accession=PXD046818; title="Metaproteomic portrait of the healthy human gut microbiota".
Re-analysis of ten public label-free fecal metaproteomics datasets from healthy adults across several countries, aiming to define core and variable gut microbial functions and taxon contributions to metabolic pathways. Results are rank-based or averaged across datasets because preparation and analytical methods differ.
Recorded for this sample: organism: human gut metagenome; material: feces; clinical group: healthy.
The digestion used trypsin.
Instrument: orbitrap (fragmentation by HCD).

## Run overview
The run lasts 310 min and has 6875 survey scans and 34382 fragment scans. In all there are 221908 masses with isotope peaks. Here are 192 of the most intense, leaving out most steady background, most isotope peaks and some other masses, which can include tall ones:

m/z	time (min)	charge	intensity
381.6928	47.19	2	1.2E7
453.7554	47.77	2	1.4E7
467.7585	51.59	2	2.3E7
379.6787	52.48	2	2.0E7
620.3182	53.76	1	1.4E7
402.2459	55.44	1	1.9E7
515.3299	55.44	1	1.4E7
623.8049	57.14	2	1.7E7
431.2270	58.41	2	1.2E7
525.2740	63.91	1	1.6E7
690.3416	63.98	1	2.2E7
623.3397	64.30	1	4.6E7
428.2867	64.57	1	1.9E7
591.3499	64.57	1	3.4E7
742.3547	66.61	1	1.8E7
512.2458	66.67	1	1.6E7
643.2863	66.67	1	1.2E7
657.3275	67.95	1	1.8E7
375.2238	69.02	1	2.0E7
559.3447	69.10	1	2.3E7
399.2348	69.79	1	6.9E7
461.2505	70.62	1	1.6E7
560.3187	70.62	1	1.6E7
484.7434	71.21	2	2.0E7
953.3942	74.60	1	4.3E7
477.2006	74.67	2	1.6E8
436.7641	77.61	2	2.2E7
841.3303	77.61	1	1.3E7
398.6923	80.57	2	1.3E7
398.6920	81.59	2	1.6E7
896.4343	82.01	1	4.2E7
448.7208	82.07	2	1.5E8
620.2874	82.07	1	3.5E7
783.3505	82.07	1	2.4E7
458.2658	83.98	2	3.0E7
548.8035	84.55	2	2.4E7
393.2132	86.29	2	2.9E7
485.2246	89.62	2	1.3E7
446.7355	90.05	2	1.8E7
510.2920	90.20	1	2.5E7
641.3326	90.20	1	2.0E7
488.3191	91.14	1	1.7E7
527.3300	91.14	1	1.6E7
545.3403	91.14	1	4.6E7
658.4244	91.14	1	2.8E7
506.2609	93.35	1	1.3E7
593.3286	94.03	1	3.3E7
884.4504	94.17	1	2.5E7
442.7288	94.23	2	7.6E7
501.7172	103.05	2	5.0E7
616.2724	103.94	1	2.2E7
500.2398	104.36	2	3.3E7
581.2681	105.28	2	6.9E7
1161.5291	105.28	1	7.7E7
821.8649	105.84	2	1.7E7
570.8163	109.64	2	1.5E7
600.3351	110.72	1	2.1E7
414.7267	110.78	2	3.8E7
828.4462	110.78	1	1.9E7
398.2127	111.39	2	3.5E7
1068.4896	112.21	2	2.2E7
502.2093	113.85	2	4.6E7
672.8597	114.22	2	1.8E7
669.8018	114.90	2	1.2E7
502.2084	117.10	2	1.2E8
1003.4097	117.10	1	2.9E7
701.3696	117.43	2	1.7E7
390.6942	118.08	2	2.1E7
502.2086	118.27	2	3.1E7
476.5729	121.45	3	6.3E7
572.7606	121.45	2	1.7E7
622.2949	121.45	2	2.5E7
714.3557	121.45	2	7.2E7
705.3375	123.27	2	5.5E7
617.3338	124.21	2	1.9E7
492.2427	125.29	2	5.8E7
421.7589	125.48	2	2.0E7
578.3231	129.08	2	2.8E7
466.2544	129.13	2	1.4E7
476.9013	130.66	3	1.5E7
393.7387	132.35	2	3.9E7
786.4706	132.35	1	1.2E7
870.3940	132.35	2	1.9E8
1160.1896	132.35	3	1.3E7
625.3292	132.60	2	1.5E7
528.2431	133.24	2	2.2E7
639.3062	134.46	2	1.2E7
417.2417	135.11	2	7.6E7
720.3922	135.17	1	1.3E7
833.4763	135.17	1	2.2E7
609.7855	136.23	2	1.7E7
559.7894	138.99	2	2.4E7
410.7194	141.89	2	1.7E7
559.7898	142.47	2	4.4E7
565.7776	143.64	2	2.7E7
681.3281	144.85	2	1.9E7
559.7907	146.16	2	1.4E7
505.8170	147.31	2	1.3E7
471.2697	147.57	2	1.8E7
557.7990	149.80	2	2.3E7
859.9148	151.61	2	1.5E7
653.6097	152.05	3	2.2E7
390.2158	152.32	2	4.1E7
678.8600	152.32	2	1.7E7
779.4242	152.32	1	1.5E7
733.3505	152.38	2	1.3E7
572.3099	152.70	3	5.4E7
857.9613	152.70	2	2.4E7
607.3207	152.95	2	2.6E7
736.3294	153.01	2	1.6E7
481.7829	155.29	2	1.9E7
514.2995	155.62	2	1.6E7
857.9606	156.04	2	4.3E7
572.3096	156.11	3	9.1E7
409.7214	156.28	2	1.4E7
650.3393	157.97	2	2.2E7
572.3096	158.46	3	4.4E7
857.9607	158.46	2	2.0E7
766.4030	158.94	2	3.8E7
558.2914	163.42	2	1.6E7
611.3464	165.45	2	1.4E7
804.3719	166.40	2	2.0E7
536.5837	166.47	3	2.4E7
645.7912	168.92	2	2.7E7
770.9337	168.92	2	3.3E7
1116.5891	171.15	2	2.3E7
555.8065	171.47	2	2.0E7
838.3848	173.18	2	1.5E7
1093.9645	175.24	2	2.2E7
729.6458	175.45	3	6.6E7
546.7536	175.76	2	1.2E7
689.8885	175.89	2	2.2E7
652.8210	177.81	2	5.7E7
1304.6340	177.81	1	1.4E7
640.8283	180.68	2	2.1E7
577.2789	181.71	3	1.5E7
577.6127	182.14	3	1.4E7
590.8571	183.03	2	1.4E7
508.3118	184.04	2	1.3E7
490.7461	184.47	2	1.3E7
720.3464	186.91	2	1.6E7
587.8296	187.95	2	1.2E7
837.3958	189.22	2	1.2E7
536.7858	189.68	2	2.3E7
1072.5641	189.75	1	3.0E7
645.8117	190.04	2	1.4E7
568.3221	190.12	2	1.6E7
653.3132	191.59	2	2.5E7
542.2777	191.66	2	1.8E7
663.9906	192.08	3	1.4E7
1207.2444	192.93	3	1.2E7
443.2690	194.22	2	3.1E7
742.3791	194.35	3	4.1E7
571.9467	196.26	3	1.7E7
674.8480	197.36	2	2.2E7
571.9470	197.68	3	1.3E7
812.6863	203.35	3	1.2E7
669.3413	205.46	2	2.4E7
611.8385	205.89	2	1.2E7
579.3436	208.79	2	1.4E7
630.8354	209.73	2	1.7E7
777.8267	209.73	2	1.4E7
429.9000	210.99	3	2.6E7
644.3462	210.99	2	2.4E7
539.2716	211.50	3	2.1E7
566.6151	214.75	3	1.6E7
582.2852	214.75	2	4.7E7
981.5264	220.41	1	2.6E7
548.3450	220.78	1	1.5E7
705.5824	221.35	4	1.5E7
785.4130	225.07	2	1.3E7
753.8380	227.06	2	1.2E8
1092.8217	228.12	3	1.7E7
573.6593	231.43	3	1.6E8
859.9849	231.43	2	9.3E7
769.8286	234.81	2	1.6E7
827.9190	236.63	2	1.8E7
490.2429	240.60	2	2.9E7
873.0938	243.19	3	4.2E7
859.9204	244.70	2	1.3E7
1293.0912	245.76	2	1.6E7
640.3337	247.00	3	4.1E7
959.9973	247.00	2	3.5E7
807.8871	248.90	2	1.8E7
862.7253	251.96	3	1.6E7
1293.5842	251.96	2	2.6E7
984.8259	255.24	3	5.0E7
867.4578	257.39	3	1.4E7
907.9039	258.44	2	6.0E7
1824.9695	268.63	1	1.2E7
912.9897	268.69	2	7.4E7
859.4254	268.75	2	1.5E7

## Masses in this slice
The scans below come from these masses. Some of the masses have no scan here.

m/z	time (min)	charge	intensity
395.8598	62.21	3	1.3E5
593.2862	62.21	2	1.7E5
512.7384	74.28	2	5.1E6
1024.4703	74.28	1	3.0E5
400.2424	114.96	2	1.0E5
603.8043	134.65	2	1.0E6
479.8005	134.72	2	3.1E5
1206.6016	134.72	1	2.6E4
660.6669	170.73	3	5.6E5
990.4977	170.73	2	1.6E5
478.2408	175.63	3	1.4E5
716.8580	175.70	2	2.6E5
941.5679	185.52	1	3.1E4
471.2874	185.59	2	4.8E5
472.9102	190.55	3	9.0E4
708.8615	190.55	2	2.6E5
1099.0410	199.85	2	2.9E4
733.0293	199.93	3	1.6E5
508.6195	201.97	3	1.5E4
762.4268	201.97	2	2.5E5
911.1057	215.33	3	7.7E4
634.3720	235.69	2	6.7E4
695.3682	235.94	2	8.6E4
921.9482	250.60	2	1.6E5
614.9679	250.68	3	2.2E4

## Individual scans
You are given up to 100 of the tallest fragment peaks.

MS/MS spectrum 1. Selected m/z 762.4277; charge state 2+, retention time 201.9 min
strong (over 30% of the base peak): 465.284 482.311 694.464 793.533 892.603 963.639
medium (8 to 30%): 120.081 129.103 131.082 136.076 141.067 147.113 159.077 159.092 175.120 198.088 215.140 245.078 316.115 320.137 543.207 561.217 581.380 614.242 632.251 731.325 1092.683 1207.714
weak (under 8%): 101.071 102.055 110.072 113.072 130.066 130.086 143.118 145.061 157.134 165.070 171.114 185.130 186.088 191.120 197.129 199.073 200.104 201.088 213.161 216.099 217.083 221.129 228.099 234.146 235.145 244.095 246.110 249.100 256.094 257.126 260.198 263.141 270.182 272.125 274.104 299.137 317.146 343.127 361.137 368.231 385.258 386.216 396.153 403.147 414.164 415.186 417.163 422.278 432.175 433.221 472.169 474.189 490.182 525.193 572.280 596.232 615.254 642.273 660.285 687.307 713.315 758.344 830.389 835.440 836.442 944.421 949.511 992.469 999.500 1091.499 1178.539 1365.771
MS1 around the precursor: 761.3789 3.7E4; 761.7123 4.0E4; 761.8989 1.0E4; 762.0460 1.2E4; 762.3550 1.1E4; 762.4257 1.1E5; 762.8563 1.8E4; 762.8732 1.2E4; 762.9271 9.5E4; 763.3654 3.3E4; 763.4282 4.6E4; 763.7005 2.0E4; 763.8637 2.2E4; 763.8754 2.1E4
Peaks accounted for: 102.06 = E immonium | 131.08 = a2 | 141.07 = b2-H2O | 143.12 = AV-CO internal | 145.06 = SG internal | 159.08 = b2 | 171.11 = AV internal | 175.12 = y1 | 197.13 = VP internal | 198.09 = b3-H2O | 199.07 = TD-H2O internal | 201.09 = EA internal | 213.16 = VL internal | 216.10 = b3 | 217.08 = TD internal | 228.10 = SGT-H2O internal | 245.08 = DE internal | 246.11 = SGT internal | 256.09 = GTD-H2O internal | 270.18 = AVV internal | 274.10 = GTD internal | 299.14 = b4-H2O | 316.12 = DEA internal | 317.15 = b4 | 361.14 = SGTD internal | 368.23 = y3-NH3 | 385.26 = y3 | 403.15 = GTDE internal | 414.16 = b5-H2O | 415.19 = DEAV internal | 417.16 = TDEA internal | 432.18 = b5 | 465.28 = y4-NH3 | 482.31 = y4 | 543.21 = b6-H2O | 561.22 = b6 | 581.38 = y5 | 614.24 = b7-H2O | 632.25 = b7 | 694.46 = y6 | 713.32 = b8-H2O | 731.33 = b8 | 793.53 = y7 | 830.39 = b9 | 892.60 = y8 | 963.64 = y9 | 1092.68 = y10 | 1207.71 = y11 | 1365.77 = y13
Rank 1: ASGTDEAVVLVPPIR
Match confidence: firm

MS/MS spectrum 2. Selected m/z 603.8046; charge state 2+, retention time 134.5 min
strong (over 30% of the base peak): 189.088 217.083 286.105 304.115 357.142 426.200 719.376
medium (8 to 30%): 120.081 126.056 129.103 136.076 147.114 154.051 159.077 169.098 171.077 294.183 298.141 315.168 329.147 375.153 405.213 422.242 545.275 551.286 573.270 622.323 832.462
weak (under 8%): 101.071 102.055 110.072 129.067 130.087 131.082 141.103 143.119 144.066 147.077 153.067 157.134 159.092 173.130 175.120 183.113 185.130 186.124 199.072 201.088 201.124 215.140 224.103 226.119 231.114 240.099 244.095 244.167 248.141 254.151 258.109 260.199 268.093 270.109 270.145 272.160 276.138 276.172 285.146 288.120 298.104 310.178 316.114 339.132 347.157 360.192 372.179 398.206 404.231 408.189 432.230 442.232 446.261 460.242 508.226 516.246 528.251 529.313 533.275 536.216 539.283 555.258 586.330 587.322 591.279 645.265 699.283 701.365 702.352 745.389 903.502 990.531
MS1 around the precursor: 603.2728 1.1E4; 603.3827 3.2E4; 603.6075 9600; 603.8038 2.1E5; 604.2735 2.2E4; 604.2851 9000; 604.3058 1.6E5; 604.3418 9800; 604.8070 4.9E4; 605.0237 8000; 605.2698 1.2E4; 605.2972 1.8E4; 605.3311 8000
Peaks accounted for: 101.07 = Q immonium | 102.06 = E immonium | 120.08 = F immonium | 129.10 = y1-H2O | 130.09 = y1-NH3 | 131.08 = SA-CO internal | 141.10 = PA-CO internal | 147.11 = y1 | 157.13 = AI-CO internal | 159.08 = SA internal | 169.10 = PA internal | 185.13 = AI internal | 189.09 = a2 | 199.07 = b2-H2O | 201.09 = AE internal | 217.08 = b2 | 240.10 = EQ-H2O internal | 248.14 = QF-CO internal | 254.15 = SAI-H2O internal | 258.11 = EQ internal | 270.11 = ESA-H2O internal | 272.16 = SAI internal | 276.14 = QF internal | 276.17 = y2-H2O | 286.11 = b3-H2O | 288.12 = ESA internal | 294.18 = y2 | 298.14 = PAE internal | 304.12 = b3 | 329.15 = AEQ internal | 347.16 = a4 | 357.14 = b4-H2O | 360.19 = y6++ | 375.15 = b4 | 404.23 = y3-H2O | 405.21 = y3-NH3 | 422.24 = y3 | 426.20 = PAEQ internal | 533.28 = y4-H2O | 551.29 = y4 | 573.27 = PAEQF internal | 622.32 = y5 | 701.37 = y6-H2O | 702.35 = y6-NH3 | 719.38 = y6 | 832.46 = y7 | 903.50 = y8 | 990.53 = y9
Rank 1: SESAIPAEQFK
Match confidence: firm

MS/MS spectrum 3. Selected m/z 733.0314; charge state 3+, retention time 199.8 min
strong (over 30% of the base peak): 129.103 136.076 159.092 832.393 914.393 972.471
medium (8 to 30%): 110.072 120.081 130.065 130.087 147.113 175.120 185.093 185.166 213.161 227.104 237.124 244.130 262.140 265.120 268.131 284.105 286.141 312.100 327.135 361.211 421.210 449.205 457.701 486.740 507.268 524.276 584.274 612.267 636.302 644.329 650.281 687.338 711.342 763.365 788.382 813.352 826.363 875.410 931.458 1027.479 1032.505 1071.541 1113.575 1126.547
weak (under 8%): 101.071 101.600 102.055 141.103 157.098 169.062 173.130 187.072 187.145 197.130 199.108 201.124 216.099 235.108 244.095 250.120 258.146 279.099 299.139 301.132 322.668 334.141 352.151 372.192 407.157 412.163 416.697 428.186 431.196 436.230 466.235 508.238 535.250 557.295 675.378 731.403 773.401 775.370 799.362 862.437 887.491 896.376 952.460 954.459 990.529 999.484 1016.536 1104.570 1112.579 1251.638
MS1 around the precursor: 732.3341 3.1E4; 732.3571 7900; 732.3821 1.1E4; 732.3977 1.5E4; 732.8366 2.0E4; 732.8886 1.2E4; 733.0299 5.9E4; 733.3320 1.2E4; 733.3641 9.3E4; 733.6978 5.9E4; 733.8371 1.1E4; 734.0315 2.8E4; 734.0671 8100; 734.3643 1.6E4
Peaks accounted for: 129.10 = y1-H2O | 130.09 = y1-NH3 | 136.08 = Y immonium | 147.11 = y1 | 157.10 = PS-CO internal | 185.09 = PS internal | 185.17 = LV-CO internal | 197.13 = VP internal | 213.16 = LV internal | 235.11 = AY internal | 237.12 = a2 | 244.10 = DGA internal | 244.13 = y2-H2O | 262.14 = y2 | 265.12 = b2 | 268.13 = PST-H2O internal | 279.10 = YD internal | 286.14 = PST internal | 299.14 = YY-CO internal | 327.14 = YY internal | 334.14 = STY-H2O internal | 352.15 = STY internal | 361.21 = y3 | 372.19 = KDGA internal | 407.16 = DGAY internal | 428.19 = TYY internal | 449.21 = PSTY internal | 457.70 = b8++ | 486.74 = y8++ | 508.24 = b4 | 524.28 = y4 | 612.27 = PSTYY internal | 636.30 = b6 | 687.34 = y5 | 711.34 = PSTYYV internal | 788.38 = y6 | 799.36 = b7 | 875.41 = y7 | 896.38 = b8-H2O | 914.39 = b8 | 954.46 = y8-H2O | 972.47 = y8 | 999.48 = a9 | 1027.48 = b9 | 1071.54 = y9 | 1126.55 = b10
Rank 1: TYKDGAYDLVVPSTYYVDK
Match confidence: firm

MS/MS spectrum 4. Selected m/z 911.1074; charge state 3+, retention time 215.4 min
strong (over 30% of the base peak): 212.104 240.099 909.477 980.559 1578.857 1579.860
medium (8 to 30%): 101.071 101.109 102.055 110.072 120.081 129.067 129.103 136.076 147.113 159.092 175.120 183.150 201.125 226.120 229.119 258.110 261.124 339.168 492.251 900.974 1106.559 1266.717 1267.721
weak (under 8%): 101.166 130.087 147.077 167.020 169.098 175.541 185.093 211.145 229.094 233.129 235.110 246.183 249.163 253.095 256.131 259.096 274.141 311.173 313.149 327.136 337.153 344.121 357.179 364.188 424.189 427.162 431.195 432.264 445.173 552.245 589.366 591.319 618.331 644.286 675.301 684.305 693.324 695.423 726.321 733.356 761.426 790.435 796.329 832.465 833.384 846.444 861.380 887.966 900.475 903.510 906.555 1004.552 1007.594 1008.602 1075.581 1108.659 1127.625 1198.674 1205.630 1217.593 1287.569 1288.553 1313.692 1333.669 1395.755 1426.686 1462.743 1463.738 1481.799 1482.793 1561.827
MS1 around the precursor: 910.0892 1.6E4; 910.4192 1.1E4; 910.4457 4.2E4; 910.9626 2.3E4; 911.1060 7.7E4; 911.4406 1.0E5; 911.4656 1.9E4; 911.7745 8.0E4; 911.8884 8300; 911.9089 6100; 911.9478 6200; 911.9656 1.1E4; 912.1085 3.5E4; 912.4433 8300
Peaks accounted for: 101.07 = Q immonium | 101.11 = K immonium | 102.06 = E immonium | 110.07 = H immonium | 120.08 = F immonium | 129.10 = y1-H2O | 130.09 = y1-NH3 | 136.08 = Y immonium | 147.11 = y1 | 159.09 = W immonium | 229.09 = b2 | 246.18 = y2 | 344.12 = b3 | 427.16 = b4-H2O | 432.26 = y3 | 445.17 = b4 | 618.33 = y5 | 644.29 = b11++ | 684.31 = b12-NH3++ | 733.36 = y6 | 796.33 = b7 | 846.44 = y7 | 1106.56 = y9 | 1217.59 = y10-NH3 | 1287.57 = b11
Rank 1: NNDTVHDFTKDPIQPYIDGEWVK
Match confidence: firm

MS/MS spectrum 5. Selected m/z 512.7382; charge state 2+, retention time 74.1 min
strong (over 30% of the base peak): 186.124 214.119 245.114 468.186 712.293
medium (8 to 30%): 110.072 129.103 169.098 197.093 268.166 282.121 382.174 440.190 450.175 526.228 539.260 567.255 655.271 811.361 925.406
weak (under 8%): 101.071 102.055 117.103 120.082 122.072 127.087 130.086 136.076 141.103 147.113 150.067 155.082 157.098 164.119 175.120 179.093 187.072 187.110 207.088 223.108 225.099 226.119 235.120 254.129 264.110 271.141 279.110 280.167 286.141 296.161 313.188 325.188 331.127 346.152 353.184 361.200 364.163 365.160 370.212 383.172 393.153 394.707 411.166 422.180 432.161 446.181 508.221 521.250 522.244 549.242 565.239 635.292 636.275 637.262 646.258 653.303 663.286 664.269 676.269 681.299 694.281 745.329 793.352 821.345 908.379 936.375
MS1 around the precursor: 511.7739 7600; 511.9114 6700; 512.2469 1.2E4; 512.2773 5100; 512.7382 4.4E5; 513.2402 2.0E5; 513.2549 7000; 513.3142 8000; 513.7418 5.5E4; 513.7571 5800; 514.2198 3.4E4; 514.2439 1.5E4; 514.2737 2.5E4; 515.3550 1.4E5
Peaks accounted for: 102.06 = E immonium | 110.07 = H immonium | 129.10 = VG-CO internal | 157.10 = VG internal | 186.12 = a2 | 187.07 = GE internal | 197.09 = b2-NH3 | 207.09 = SH-H2O internal | 214.12 = b2 | 225.10 = SH internal | 235.12 = HP internal | 245.11 = y2 | 264.11 = GSH-H2O internal | 271.14 = NVG internal | 282.12 = GSH internal | 286.14 = VGE internal | 296.16 = b3-NH3 | 313.19 = b3 | 331.13 = GEGS internal | 353.18 = b4-NH3 | 364.16 = y3-H2O | 370.21 = b4 | 382.17 = y3 | 411.17 = EGSH internal | 508.22 = y5-H2O | 526.23 = y5 | 637.26 = y6-H2O | 655.27 = y6 | 694.28 = y7-H2O | 712.29 = y7 | 793.35 = y8-H2O | 811.36 = y8 | 908.38 = y9-NH3 | 925.41 = y9
Rank 1: VNVGEGSHPE
Match confidence: firm

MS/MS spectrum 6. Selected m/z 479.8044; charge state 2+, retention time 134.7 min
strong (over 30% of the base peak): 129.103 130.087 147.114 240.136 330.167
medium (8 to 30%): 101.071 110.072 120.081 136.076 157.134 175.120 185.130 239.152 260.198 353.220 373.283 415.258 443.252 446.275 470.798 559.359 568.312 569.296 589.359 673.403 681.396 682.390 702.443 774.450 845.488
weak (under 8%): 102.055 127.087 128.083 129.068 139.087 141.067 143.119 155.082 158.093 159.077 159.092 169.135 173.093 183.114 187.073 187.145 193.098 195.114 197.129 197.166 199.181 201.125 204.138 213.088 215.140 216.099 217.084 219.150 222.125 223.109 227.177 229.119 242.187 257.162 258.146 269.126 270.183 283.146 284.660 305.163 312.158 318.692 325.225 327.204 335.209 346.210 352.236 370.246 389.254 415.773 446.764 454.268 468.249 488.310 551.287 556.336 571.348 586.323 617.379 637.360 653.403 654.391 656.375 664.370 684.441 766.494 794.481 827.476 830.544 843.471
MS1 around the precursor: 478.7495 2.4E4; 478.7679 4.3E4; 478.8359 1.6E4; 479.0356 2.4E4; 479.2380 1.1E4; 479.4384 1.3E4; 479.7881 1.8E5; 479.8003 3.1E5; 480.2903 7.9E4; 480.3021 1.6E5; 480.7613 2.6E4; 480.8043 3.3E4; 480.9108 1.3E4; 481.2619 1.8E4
Peaks accounted for: 101.07 = a1 | 129.10 = y1-H2O | 130.09 = y1-NH3 | 147.11 = y1 | 187.15 = LT-CO internal | 197.13 = LT-H2O internal | 199.18 = LI-CO internal | 201.13 = DL-CO internal | 215.14 = LT internal | 217.08 = TD internal | 227.18 = LI internal | 229.12 = DL internal | 239.15 = b2-H2O | 240.14 = b2-NH3 | 242.19 = y2-H2O | 257.16 = b2 | 260.20 = y2 | 284.66 = b5-H2O++ | 312.16 = LTD-H2O internal | 330.17 = LTD internal | 352.24 = b3-H2O | 353.22 = b3-NH3 | 370.25 = b3 | 373.28 = y3 | 415.77 = y7++ | 443.25 = LTDL internal | 454.27 = b4-NH3 | 470.80 = parent-H2O++ | 488.31 = y4 | 568.31 = b5-H2O | 569.30 = b5-NH3 | 571.35 = y5-H2O | 586.32 = b5 | 589.36 = y5 | 681.40 = b6-H2O | 702.44 = y6 | 794.48 = b7-H2O | 830.54 = y7
Rank 1: QKLTDLIK
Match confidence: firm

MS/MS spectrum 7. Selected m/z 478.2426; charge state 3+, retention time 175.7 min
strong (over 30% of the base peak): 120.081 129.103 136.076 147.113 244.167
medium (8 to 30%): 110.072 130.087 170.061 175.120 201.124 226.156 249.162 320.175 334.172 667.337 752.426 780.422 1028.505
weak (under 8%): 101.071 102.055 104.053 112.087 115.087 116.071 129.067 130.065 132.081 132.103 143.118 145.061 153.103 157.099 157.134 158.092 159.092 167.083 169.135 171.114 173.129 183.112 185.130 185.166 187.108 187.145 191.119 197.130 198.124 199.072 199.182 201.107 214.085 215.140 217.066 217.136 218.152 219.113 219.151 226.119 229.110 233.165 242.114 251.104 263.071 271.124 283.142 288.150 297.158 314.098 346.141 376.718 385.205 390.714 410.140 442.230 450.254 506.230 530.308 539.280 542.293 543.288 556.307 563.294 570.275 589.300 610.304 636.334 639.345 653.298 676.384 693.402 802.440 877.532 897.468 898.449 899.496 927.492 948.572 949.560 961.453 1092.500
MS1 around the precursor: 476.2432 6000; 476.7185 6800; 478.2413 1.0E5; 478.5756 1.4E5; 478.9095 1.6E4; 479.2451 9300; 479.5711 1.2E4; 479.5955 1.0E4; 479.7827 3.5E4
Peaks accounted for: 101.07 = Q immonium | 104.05 = M immonium | 112.09 = R-NH3 immonium | 120.08 = F immonium | 129.10 = y1-H2O | 130.09 = y1-NH3 | 147.11 = y1 | 201.11 = a2 | 226.16 = y2-H2O | 244.17 = y2 | 263.07 = M[+15.9949]D internal | 283.14 = PGQ internal | 288.15 = MR internal | 334.17 = b6++ | 385.21 = b3 | 390.71 = b7++ | 410.14 = FM[+15.9949]D internal | 442.23 = y4-CH4SO | 506.23 = y4 | 539.28 = b5 | 589.30 = y5-CH4SO | 639.35 = a6 | 653.30 = y5 | 667.34 = b6 | 752.43 = a7 | 780.42 = b7 | 899.50 = a8 | 927.49 = b8
Rank 1: PMRPGQLFM[+15.9949]DPK
Match confidence: firm

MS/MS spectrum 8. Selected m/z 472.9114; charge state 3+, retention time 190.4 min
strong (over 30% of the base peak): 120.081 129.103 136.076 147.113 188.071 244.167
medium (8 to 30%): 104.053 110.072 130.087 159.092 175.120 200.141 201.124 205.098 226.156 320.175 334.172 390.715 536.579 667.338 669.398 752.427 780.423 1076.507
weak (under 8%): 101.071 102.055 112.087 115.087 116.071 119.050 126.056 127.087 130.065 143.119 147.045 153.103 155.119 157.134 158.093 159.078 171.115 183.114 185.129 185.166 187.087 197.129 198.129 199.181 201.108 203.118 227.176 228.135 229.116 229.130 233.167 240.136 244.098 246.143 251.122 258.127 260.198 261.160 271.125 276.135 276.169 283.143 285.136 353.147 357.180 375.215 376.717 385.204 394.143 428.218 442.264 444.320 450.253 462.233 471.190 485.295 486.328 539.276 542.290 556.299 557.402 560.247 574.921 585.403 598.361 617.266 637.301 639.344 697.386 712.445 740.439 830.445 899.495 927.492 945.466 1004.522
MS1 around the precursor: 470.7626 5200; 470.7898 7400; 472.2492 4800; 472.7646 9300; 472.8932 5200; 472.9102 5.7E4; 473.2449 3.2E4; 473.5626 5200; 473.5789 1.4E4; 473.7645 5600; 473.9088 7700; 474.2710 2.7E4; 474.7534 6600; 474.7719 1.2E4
Relative to scan 7, this peptide measures about 15.99 Da lighter. Recurring here: that scan's b5, b6, b6++, b7, b7++, b8, y1 and y2. Moved by the same mass: scan 7's y5 to 637.30.
Peaks accounted for: 101.07 = Q immonium | 104.05 = M immonium | 112.09 = R-NH3 immonium | 120.08 = F immonium | 129.10 = y1-H2O | 130.09 = y1-NH3 | 147.11 = y1 | 201.11 = a2 | 226.16 = y2-H2O | 244.17 = y2 | 283.14 = PGQ internal | 334.17 = b6++ | 385.20 = b3 | 390.72 = b7++ | 394.14 = FMD internal | 539.28 = b5 | 637.30 = y5 | 639.34 = a6 | 667.34 = b6 | 752.43 = a7 | 780.42 = b7 | 899.50 = a8 | 927.49 = b8
Rank 1: PMRPGQLFMDPK
Match confidence: firm

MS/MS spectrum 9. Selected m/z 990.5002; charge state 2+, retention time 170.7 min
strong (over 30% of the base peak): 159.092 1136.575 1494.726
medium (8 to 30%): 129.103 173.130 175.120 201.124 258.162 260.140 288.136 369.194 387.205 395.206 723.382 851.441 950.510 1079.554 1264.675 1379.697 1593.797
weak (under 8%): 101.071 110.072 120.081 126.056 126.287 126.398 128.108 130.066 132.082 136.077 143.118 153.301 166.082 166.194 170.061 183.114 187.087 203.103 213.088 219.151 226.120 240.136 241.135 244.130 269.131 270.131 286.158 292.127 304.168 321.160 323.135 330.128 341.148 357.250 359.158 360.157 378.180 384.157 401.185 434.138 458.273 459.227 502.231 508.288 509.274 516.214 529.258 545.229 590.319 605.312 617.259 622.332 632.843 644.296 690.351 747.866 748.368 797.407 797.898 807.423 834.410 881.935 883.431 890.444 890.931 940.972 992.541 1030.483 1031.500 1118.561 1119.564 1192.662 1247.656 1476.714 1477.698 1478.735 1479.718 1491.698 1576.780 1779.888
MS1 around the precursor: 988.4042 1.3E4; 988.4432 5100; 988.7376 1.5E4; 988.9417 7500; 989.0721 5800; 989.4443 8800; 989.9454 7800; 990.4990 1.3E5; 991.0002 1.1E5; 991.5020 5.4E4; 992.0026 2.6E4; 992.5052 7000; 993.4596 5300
Peaks accounted for: 101.07 = Q immonium | 136.08 = Y immonium | 159.09 = W immonium | 173.13 = a2 | 175.12 = y1 | 183.11 = b2-H2O | 201.12 = b2 | 244.13 = DK internal | 258.16 = WV-CO internal | 260.14 = TW-CO internal | 286.16 = WV internal | 288.14 = TW internal | 321.16 = y2-NH3 | 330.13 = VDD internal | 359.16 = DDK internal | 369.19 = b3-H2O | 378.18 = y3-NH3 | 387.21 = b3 | 395.21 = y3 | 401.19 = WVD internal | 502.23 = TWVD internal | 508.29 = y4 | 516.21 = WVDD internal | 605.31 = y5-NH3 | 622.33 = y5 | 632.84 = y11++ | 690.35 = y12++ | 723.38 = y6 | 747.87 = y13++ | 748.37 = y13++ isotope | 797.41 = y14++ | 834.41 = y7-NH3 | 851.44 = y7 | 881.94 = y15-NH3++ | 883.43 = b8-H2O | 890.44 = y15++ | 940.97 = y16++ | 950.51 = y8 | 1030.48 = b9 | 1079.55 = y9 | 1118.56 = y10-H2O | 1136.58 = y10 | 1264.68 = y11 | 1379.70 = y12 | 1476.71 = y13-H2O | 1477.70 = y13-NH3 | 1494.73 = y13 | 1576.78 = y14-NH3 | 1593.80 = y14 | 1779.89 = y15
Rank 1: VTWVDDKGEVQTNLGYR
Match confidence: firm

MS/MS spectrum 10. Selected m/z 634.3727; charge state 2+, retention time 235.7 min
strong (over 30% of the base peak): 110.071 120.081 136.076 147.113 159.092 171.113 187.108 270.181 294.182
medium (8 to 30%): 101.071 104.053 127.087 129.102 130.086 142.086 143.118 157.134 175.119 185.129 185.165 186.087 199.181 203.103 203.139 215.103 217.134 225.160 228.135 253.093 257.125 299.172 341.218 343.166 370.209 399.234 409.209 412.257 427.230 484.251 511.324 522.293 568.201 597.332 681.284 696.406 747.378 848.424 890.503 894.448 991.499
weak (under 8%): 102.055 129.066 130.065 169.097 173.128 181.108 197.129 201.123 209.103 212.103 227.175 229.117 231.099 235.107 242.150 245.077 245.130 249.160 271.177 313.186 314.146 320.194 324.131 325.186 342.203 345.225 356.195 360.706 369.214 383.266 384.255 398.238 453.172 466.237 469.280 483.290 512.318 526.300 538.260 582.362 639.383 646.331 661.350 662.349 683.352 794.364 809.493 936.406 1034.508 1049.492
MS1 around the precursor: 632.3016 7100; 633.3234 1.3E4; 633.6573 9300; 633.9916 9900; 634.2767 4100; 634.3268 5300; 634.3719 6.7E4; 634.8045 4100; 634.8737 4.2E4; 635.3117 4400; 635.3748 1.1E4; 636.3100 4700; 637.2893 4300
Peaks accounted for: 101.07 = Q immonium | 143.12 = a2 | 171.11 = b2 | 185.13 = y2-H2O | 203.14 = y2 | 270.18 = b3 | 383.27 = b4 | 511.32 = b6 | 582.36 = b7 | 639.38 = b8 | 696.41 = b9 | 809.49 = b10
Rank 1: VAVLGAAGGIGQALA
Match confidence: firm

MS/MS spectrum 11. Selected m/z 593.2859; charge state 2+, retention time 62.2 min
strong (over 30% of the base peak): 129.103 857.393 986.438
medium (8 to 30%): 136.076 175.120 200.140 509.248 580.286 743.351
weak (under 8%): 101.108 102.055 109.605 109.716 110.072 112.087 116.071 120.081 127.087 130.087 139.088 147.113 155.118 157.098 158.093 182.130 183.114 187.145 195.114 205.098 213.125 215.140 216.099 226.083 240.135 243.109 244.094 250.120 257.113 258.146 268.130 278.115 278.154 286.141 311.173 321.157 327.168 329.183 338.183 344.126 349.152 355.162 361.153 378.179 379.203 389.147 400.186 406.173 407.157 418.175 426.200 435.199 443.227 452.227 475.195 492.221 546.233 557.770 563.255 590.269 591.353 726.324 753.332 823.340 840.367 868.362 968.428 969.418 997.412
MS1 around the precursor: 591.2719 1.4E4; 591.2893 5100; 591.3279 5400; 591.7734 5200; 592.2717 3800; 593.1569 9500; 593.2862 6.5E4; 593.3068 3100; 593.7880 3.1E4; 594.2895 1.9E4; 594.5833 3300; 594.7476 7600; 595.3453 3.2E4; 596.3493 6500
Peaks accounted for: 101.11 = K immonium | 102.06 = E immonium | 112.09 = R-NH3 immonium | 136.08 = Y immonium | 158.09 = y1-NH3 | 175.12 = y1 | 182.13 = b2-H2O | 183.11 = b2-NH3 | 200.14 = b2 | 216.10 = EN-CO internal | 226.08 = EN-H2O internal | 240.14 = KE-H2O internal | 243.11 = AGN internal | 244.09 = EN internal | 250.12 = NY-CO internal | 258.15 = KE internal | 278.12 = NY internal | 311.17 = b3-H2O | 321.16 = y2-NH3 | 329.18 = b3 | 338.18 = y2 | 349.15 = NYA internal | 389.15 = ENY-H2O internal | 406.17 = NYAG internal | 407.16 = ENY internal | 426.20 = b4-NH3 | 435.20 = y3-NH3 | 443.23 = b4 | 452.23 = y3 | 492.22 = y4-NH3 | 509.25 = y4 | 557.77 = y9++ | 563.26 = y5-NH3 | 580.29 = y5 | 726.32 = y6-NH3 | 743.35 = y6 | 840.37 = y7-NH3 | 857.39 = y7 | 968.43 = y8-H2O | 969.42 = y8-NH3 | 986.44 = y8
Rank 1: AKENYAGNYR
Match confidence: firm

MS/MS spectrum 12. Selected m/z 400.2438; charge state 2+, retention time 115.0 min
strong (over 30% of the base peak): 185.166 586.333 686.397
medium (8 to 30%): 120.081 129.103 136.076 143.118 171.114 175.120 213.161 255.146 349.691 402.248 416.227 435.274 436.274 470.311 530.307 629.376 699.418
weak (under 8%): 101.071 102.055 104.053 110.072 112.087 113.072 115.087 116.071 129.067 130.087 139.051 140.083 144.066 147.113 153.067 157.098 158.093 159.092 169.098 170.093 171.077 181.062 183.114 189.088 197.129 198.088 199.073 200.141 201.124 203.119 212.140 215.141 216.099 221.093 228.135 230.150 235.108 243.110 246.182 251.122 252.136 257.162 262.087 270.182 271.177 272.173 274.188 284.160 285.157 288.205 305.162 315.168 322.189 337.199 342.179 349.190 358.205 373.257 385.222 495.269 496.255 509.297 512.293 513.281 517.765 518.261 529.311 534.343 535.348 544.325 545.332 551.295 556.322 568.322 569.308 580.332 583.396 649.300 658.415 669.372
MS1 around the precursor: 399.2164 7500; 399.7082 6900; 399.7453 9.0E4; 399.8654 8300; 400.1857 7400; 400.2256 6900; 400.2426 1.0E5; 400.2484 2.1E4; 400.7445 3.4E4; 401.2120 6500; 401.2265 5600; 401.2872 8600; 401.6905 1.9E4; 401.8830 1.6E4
Peaks accounted for: 101.07 = Q immonium | 112.09 = R-NH3 immonium | 143.12 = a2 | 158.09 = y1-NH3 | 171.11 = b2 | 175.12 = y1 | 270.18 = b3 | 271.18 = y2-NH3 | 285.16 = GVQ internal | 288.21 = y2 | 342.18 = VQN internal | 385.22 = y3-NH3 | 402.25 = y3 | 512.29 = y4-H2O | 513.28 = y4-NH3 | 530.31 = y4 | 629.38 = y5 | 669.37 = y6-NH3 | 686.40 = y6
Rank 1: IGVQNLR
Match confidence: firm

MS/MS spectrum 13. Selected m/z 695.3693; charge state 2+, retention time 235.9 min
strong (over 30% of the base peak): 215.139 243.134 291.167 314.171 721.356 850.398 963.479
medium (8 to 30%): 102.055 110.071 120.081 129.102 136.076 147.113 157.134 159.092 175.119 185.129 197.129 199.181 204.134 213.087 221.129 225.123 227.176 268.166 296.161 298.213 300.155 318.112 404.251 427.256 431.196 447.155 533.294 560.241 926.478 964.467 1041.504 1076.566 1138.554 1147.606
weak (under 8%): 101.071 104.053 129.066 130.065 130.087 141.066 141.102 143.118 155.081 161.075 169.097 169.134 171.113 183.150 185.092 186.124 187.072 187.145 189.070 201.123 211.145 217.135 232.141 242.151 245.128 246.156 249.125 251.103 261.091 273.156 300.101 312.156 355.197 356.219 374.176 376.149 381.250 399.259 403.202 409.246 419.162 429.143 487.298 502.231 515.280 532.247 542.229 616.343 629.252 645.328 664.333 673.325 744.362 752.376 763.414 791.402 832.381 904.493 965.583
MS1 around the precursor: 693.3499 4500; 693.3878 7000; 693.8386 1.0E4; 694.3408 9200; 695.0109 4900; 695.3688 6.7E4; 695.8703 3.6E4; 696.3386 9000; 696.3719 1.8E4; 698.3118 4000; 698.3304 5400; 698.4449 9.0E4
Peaks accounted for: 102.06 = a1 | 104.05 = M immonium | 129.10 = y1-H2O | 130.09 = y1-NH3 | 147.11 = y1 | 157.13 = LA-CO internal | 161.08 = GM-CO internal | 185.13 = LA internal | 186.12 = y2-H2O | 187.07 = EG internal | 189.07 = GM internal | 199.18 = LL-CO internal | 201.12 = IS internal | 204.13 = y2 | 215.14 = a2 | 225.12 = b2-H2O | 227.18 = LL internal | 243.13 = b2 | 261.09 = ME internal | 273.16 = y3-H2O | 291.17 = y3 | 296.16 = b3-H2O | 298.21 = LAL internal | 300.10 = EGM-H2O internal | 300.16 = LEG internal | 314.17 = b3 | 318.11 = EGM internal | 356.22 = LLE internal | 374.18 = MEI internal | 399.26 = a4 | 404.25 = y4 | 409.25 = b4-H2O | 427.26 = b4 | 431.20 = LEGM internal | 447.16 = EGME internal | 515.28 = y5-H2O | 533.29 = y5 | 664.33 = y6 | 721.36 = y7 | 832.38 = y8-H2O | 850.40 = y8 | 963.48 = y9 | 1076.57 = y10 | 1147.61 = y11
Rank 1: ELALLEGMEISGK
Match confidence: firm

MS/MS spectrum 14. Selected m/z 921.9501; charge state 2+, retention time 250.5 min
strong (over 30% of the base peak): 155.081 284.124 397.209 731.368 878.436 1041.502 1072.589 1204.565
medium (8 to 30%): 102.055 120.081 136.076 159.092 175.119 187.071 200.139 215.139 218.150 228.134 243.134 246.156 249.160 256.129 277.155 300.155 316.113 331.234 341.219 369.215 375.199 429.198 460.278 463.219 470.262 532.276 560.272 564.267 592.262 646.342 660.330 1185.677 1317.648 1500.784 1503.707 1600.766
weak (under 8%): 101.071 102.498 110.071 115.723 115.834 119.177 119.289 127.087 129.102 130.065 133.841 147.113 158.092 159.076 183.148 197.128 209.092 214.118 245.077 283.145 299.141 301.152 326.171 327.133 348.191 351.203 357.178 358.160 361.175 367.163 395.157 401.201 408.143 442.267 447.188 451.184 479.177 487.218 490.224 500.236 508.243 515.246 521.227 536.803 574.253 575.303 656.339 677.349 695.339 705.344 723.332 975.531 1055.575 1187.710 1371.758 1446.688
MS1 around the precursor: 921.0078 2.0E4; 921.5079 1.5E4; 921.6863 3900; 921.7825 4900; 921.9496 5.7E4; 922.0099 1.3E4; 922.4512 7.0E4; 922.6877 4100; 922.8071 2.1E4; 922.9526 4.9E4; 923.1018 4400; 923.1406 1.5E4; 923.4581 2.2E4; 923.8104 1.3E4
Peaks accounted for: 102.06 = E immonium | 120.08 = F immonium | 136.08 = Y immonium | 158.09 = y1-NH3 | 175.12 = y1 | 215.14 = a2 | 243.13 = b2 | 246.16 = y2 | 284.12 = EPG internal | 300.16 = GEL internal | 316.11 = DEA internal | 357.18 = AGID internal | 358.16 = IDE internal | 369.22 = a4 | 375.20 = y3 | 397.21 = b4 | 429.20 = IDEA internal | 463.22 = GELY internal | 490.22 = y4 | 508.24 = b5-H2O | 560.27 = PGELY internal | 660.33 = y6 | 723.33 = PGELYY internal | 731.37 = y7 | 878.44 = y8 | 1041.50 = y9 | 1204.57 = y10 | 1317.65 = y11 | 1446.69 = y12 | 1503.71 = y13 | 1600.77 = y14
Rank 1: LEPGELYYFAGIDEAR
Match confidence: firm

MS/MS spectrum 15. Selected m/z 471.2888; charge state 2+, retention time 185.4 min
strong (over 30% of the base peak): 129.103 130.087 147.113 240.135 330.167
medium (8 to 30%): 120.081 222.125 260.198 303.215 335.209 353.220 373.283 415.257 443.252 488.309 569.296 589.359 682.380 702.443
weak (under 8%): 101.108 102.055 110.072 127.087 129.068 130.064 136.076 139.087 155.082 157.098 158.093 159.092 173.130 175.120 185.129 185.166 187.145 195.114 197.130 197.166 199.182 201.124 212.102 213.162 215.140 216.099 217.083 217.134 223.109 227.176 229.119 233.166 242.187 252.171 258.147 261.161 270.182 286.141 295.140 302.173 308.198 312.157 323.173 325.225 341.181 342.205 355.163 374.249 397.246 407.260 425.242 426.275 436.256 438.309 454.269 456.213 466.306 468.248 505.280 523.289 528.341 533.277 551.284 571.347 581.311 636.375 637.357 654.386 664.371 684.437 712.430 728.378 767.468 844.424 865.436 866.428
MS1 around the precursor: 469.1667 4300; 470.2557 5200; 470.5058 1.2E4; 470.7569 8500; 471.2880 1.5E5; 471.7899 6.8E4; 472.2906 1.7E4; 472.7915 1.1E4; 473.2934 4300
Against scan 6, this peptide measures about 17.03 Da lighter. The peaks in common include scan 6's y1, y2, y3, y4, y5 and y6. Moved by the same mass: that scan's b2 to 240.14, b3 to 353.22, b5 to 569.30.
Peaks accounted for: 101.11 = K immonium | 129.10 = y1-H2O | 130.09 = y1-NH3 | 147.11 = y1 | 187.15 = LT-CO internal | 197.13 = LT-H2O internal | 199.18 = LI-CO internal | 201.12 = DL-CO internal | 215.14 = LT internal | 217.08 = TD internal | 222.13 = b2-H2O | 223.11 = b2-NH3 | 227.18 = LI internal | 229.12 = DL internal | 240.14 = b2 | 242.19 = y2-H2O | 260.20 = y2 | 312.16 = LTD-H2O internal | 325.23 = a3 | 330.17 = LTD internal | 335.21 = b3-H2O | 342.21 = DLI internal | 353.22 = b3 | 373.28 = y3 | 407.26 = y7-NH3++ | 426.28 = a4 | 436.26 = b4-H2O | 443.25 = LTDL internal | 454.27 = b4 | 488.31 = y4 | 551.28 = b5-H2O | 569.30 = b5 | 571.35 = y5-H2O | 589.36 = y5 | 654.39 = a6 | 664.37 = b6-H2O | 682.38 = b6 | 684.44 = y6-H2O | 702.44 = y6
Rank 1: [-17.0265]-QKLTDLIK
Match confidence: firm

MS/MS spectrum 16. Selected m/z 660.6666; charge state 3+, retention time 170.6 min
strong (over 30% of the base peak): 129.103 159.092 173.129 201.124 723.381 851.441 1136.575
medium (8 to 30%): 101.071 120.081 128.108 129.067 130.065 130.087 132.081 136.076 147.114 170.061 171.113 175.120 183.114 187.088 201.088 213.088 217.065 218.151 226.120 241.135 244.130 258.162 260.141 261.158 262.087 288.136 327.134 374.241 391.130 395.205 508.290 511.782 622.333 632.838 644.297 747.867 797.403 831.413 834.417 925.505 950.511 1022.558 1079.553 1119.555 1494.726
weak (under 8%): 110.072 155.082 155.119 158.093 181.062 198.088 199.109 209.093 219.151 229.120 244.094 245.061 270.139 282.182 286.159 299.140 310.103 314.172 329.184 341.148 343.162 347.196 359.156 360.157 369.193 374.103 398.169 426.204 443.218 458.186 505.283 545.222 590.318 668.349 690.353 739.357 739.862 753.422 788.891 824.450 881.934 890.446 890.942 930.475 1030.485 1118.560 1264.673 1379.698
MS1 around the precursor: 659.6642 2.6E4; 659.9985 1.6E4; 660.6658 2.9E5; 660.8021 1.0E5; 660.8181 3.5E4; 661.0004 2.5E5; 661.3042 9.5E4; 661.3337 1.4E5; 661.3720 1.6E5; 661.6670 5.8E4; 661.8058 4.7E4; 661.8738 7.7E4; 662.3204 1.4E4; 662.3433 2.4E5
Same neutral mass as scan 9, at another charge and at about the same time. Recurring here: scan 9's y11, y11++, y12, y12++, y13, y13++, y14++ and y15++.
Peaks accounted for: 101.07 = Q immonium | 136.08 = Y immonium | 158.09 = y1-NH3 | 159.09 = W immonium | 171.11 = LG internal | 173.13 = a2 | 175.12 = y1 | 183.11 = b2-H2O | 201.12 = b2 | 229.12 = EV internal | 244.13 = DK internal | 258.16 = WV-CO internal | 260.14 = TW-CO internal | 286.16 = WV internal | 288.14 = TW internal | 329.18 = VQT internal | 359.16 = DDK internal | 369.19 = b3-H2O | 395.21 = y3 | 508.29 = y4 | 622.33 = y5 | 632.84 = y11++ | 690.35 = y12++ | 723.38 = y6 | 739.36 = y13-NH3++ | 739.86 = y13-NH3++ isotope | 747.87 = y13++ | 788.89 = y14-NH3++ | 797.40 = y14++ | 834.42 = y7-NH3 | 851.44 = y7 | 881.93 = y15-NH3++ | 890.45 = y15++ | 890.94 = y15++ isotope | 950.51 = y8 | 1030.49 = b9 | 1079.55 = y9 | 1118.56 = y10-H2O | 1119.56 = y10-NH3 | 1136.58 = y10 | 1264.67 = y11 | 1379.70 = y12 | 1494.73 = y13
Rank 1: VTWVDDKGEVQTNLGYR
Match confidence: firm

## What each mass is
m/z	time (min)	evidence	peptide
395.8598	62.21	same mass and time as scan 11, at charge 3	AKENYAGNYR
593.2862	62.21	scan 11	AKENYAGNYR
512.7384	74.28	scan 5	VNVGEGSHPE
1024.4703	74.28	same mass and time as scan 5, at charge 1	VNVGEGSHPE
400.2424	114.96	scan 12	IGVQNLR
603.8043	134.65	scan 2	SESAIPAEQFK
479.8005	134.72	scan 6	QKLTDLIK
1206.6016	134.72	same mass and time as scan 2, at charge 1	SESAIPAEQFK
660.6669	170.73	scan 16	VTWVDDKGEVQTNLGYR
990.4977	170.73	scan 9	VTWVDDKGEVQTNLGYR
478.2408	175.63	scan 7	PMRPGQLFM[+15.9949]DPK
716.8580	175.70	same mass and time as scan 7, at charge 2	PMRPGQLFM[+15.9949]DPK
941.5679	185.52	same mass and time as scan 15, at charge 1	[-17.0265]-QKLTDLIK
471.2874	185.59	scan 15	[-17.0265]-QKLTDLIK
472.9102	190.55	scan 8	PMRPGQLFMDPK
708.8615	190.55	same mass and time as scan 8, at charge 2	PMRPGQLFMDPK
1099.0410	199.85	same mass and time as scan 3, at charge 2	TYKDGAYDLVVPSTYYVDK
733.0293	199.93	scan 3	TYKDGAYDLVVPSTYYVDK
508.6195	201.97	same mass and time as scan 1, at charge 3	ASGTDEAVVLVPPIR
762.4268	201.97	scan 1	ASGTDEAVVLVPPIR
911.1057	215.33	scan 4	NNDTVHDFTKDPIQPYIDGEWVK
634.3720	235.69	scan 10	VAVLGAAGGIGQALA
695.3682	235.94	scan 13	ELALLEGMEISGK
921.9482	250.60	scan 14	LEPGELYYFAGIDEAR
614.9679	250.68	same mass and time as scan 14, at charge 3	LEPGELYYFAGIDEAR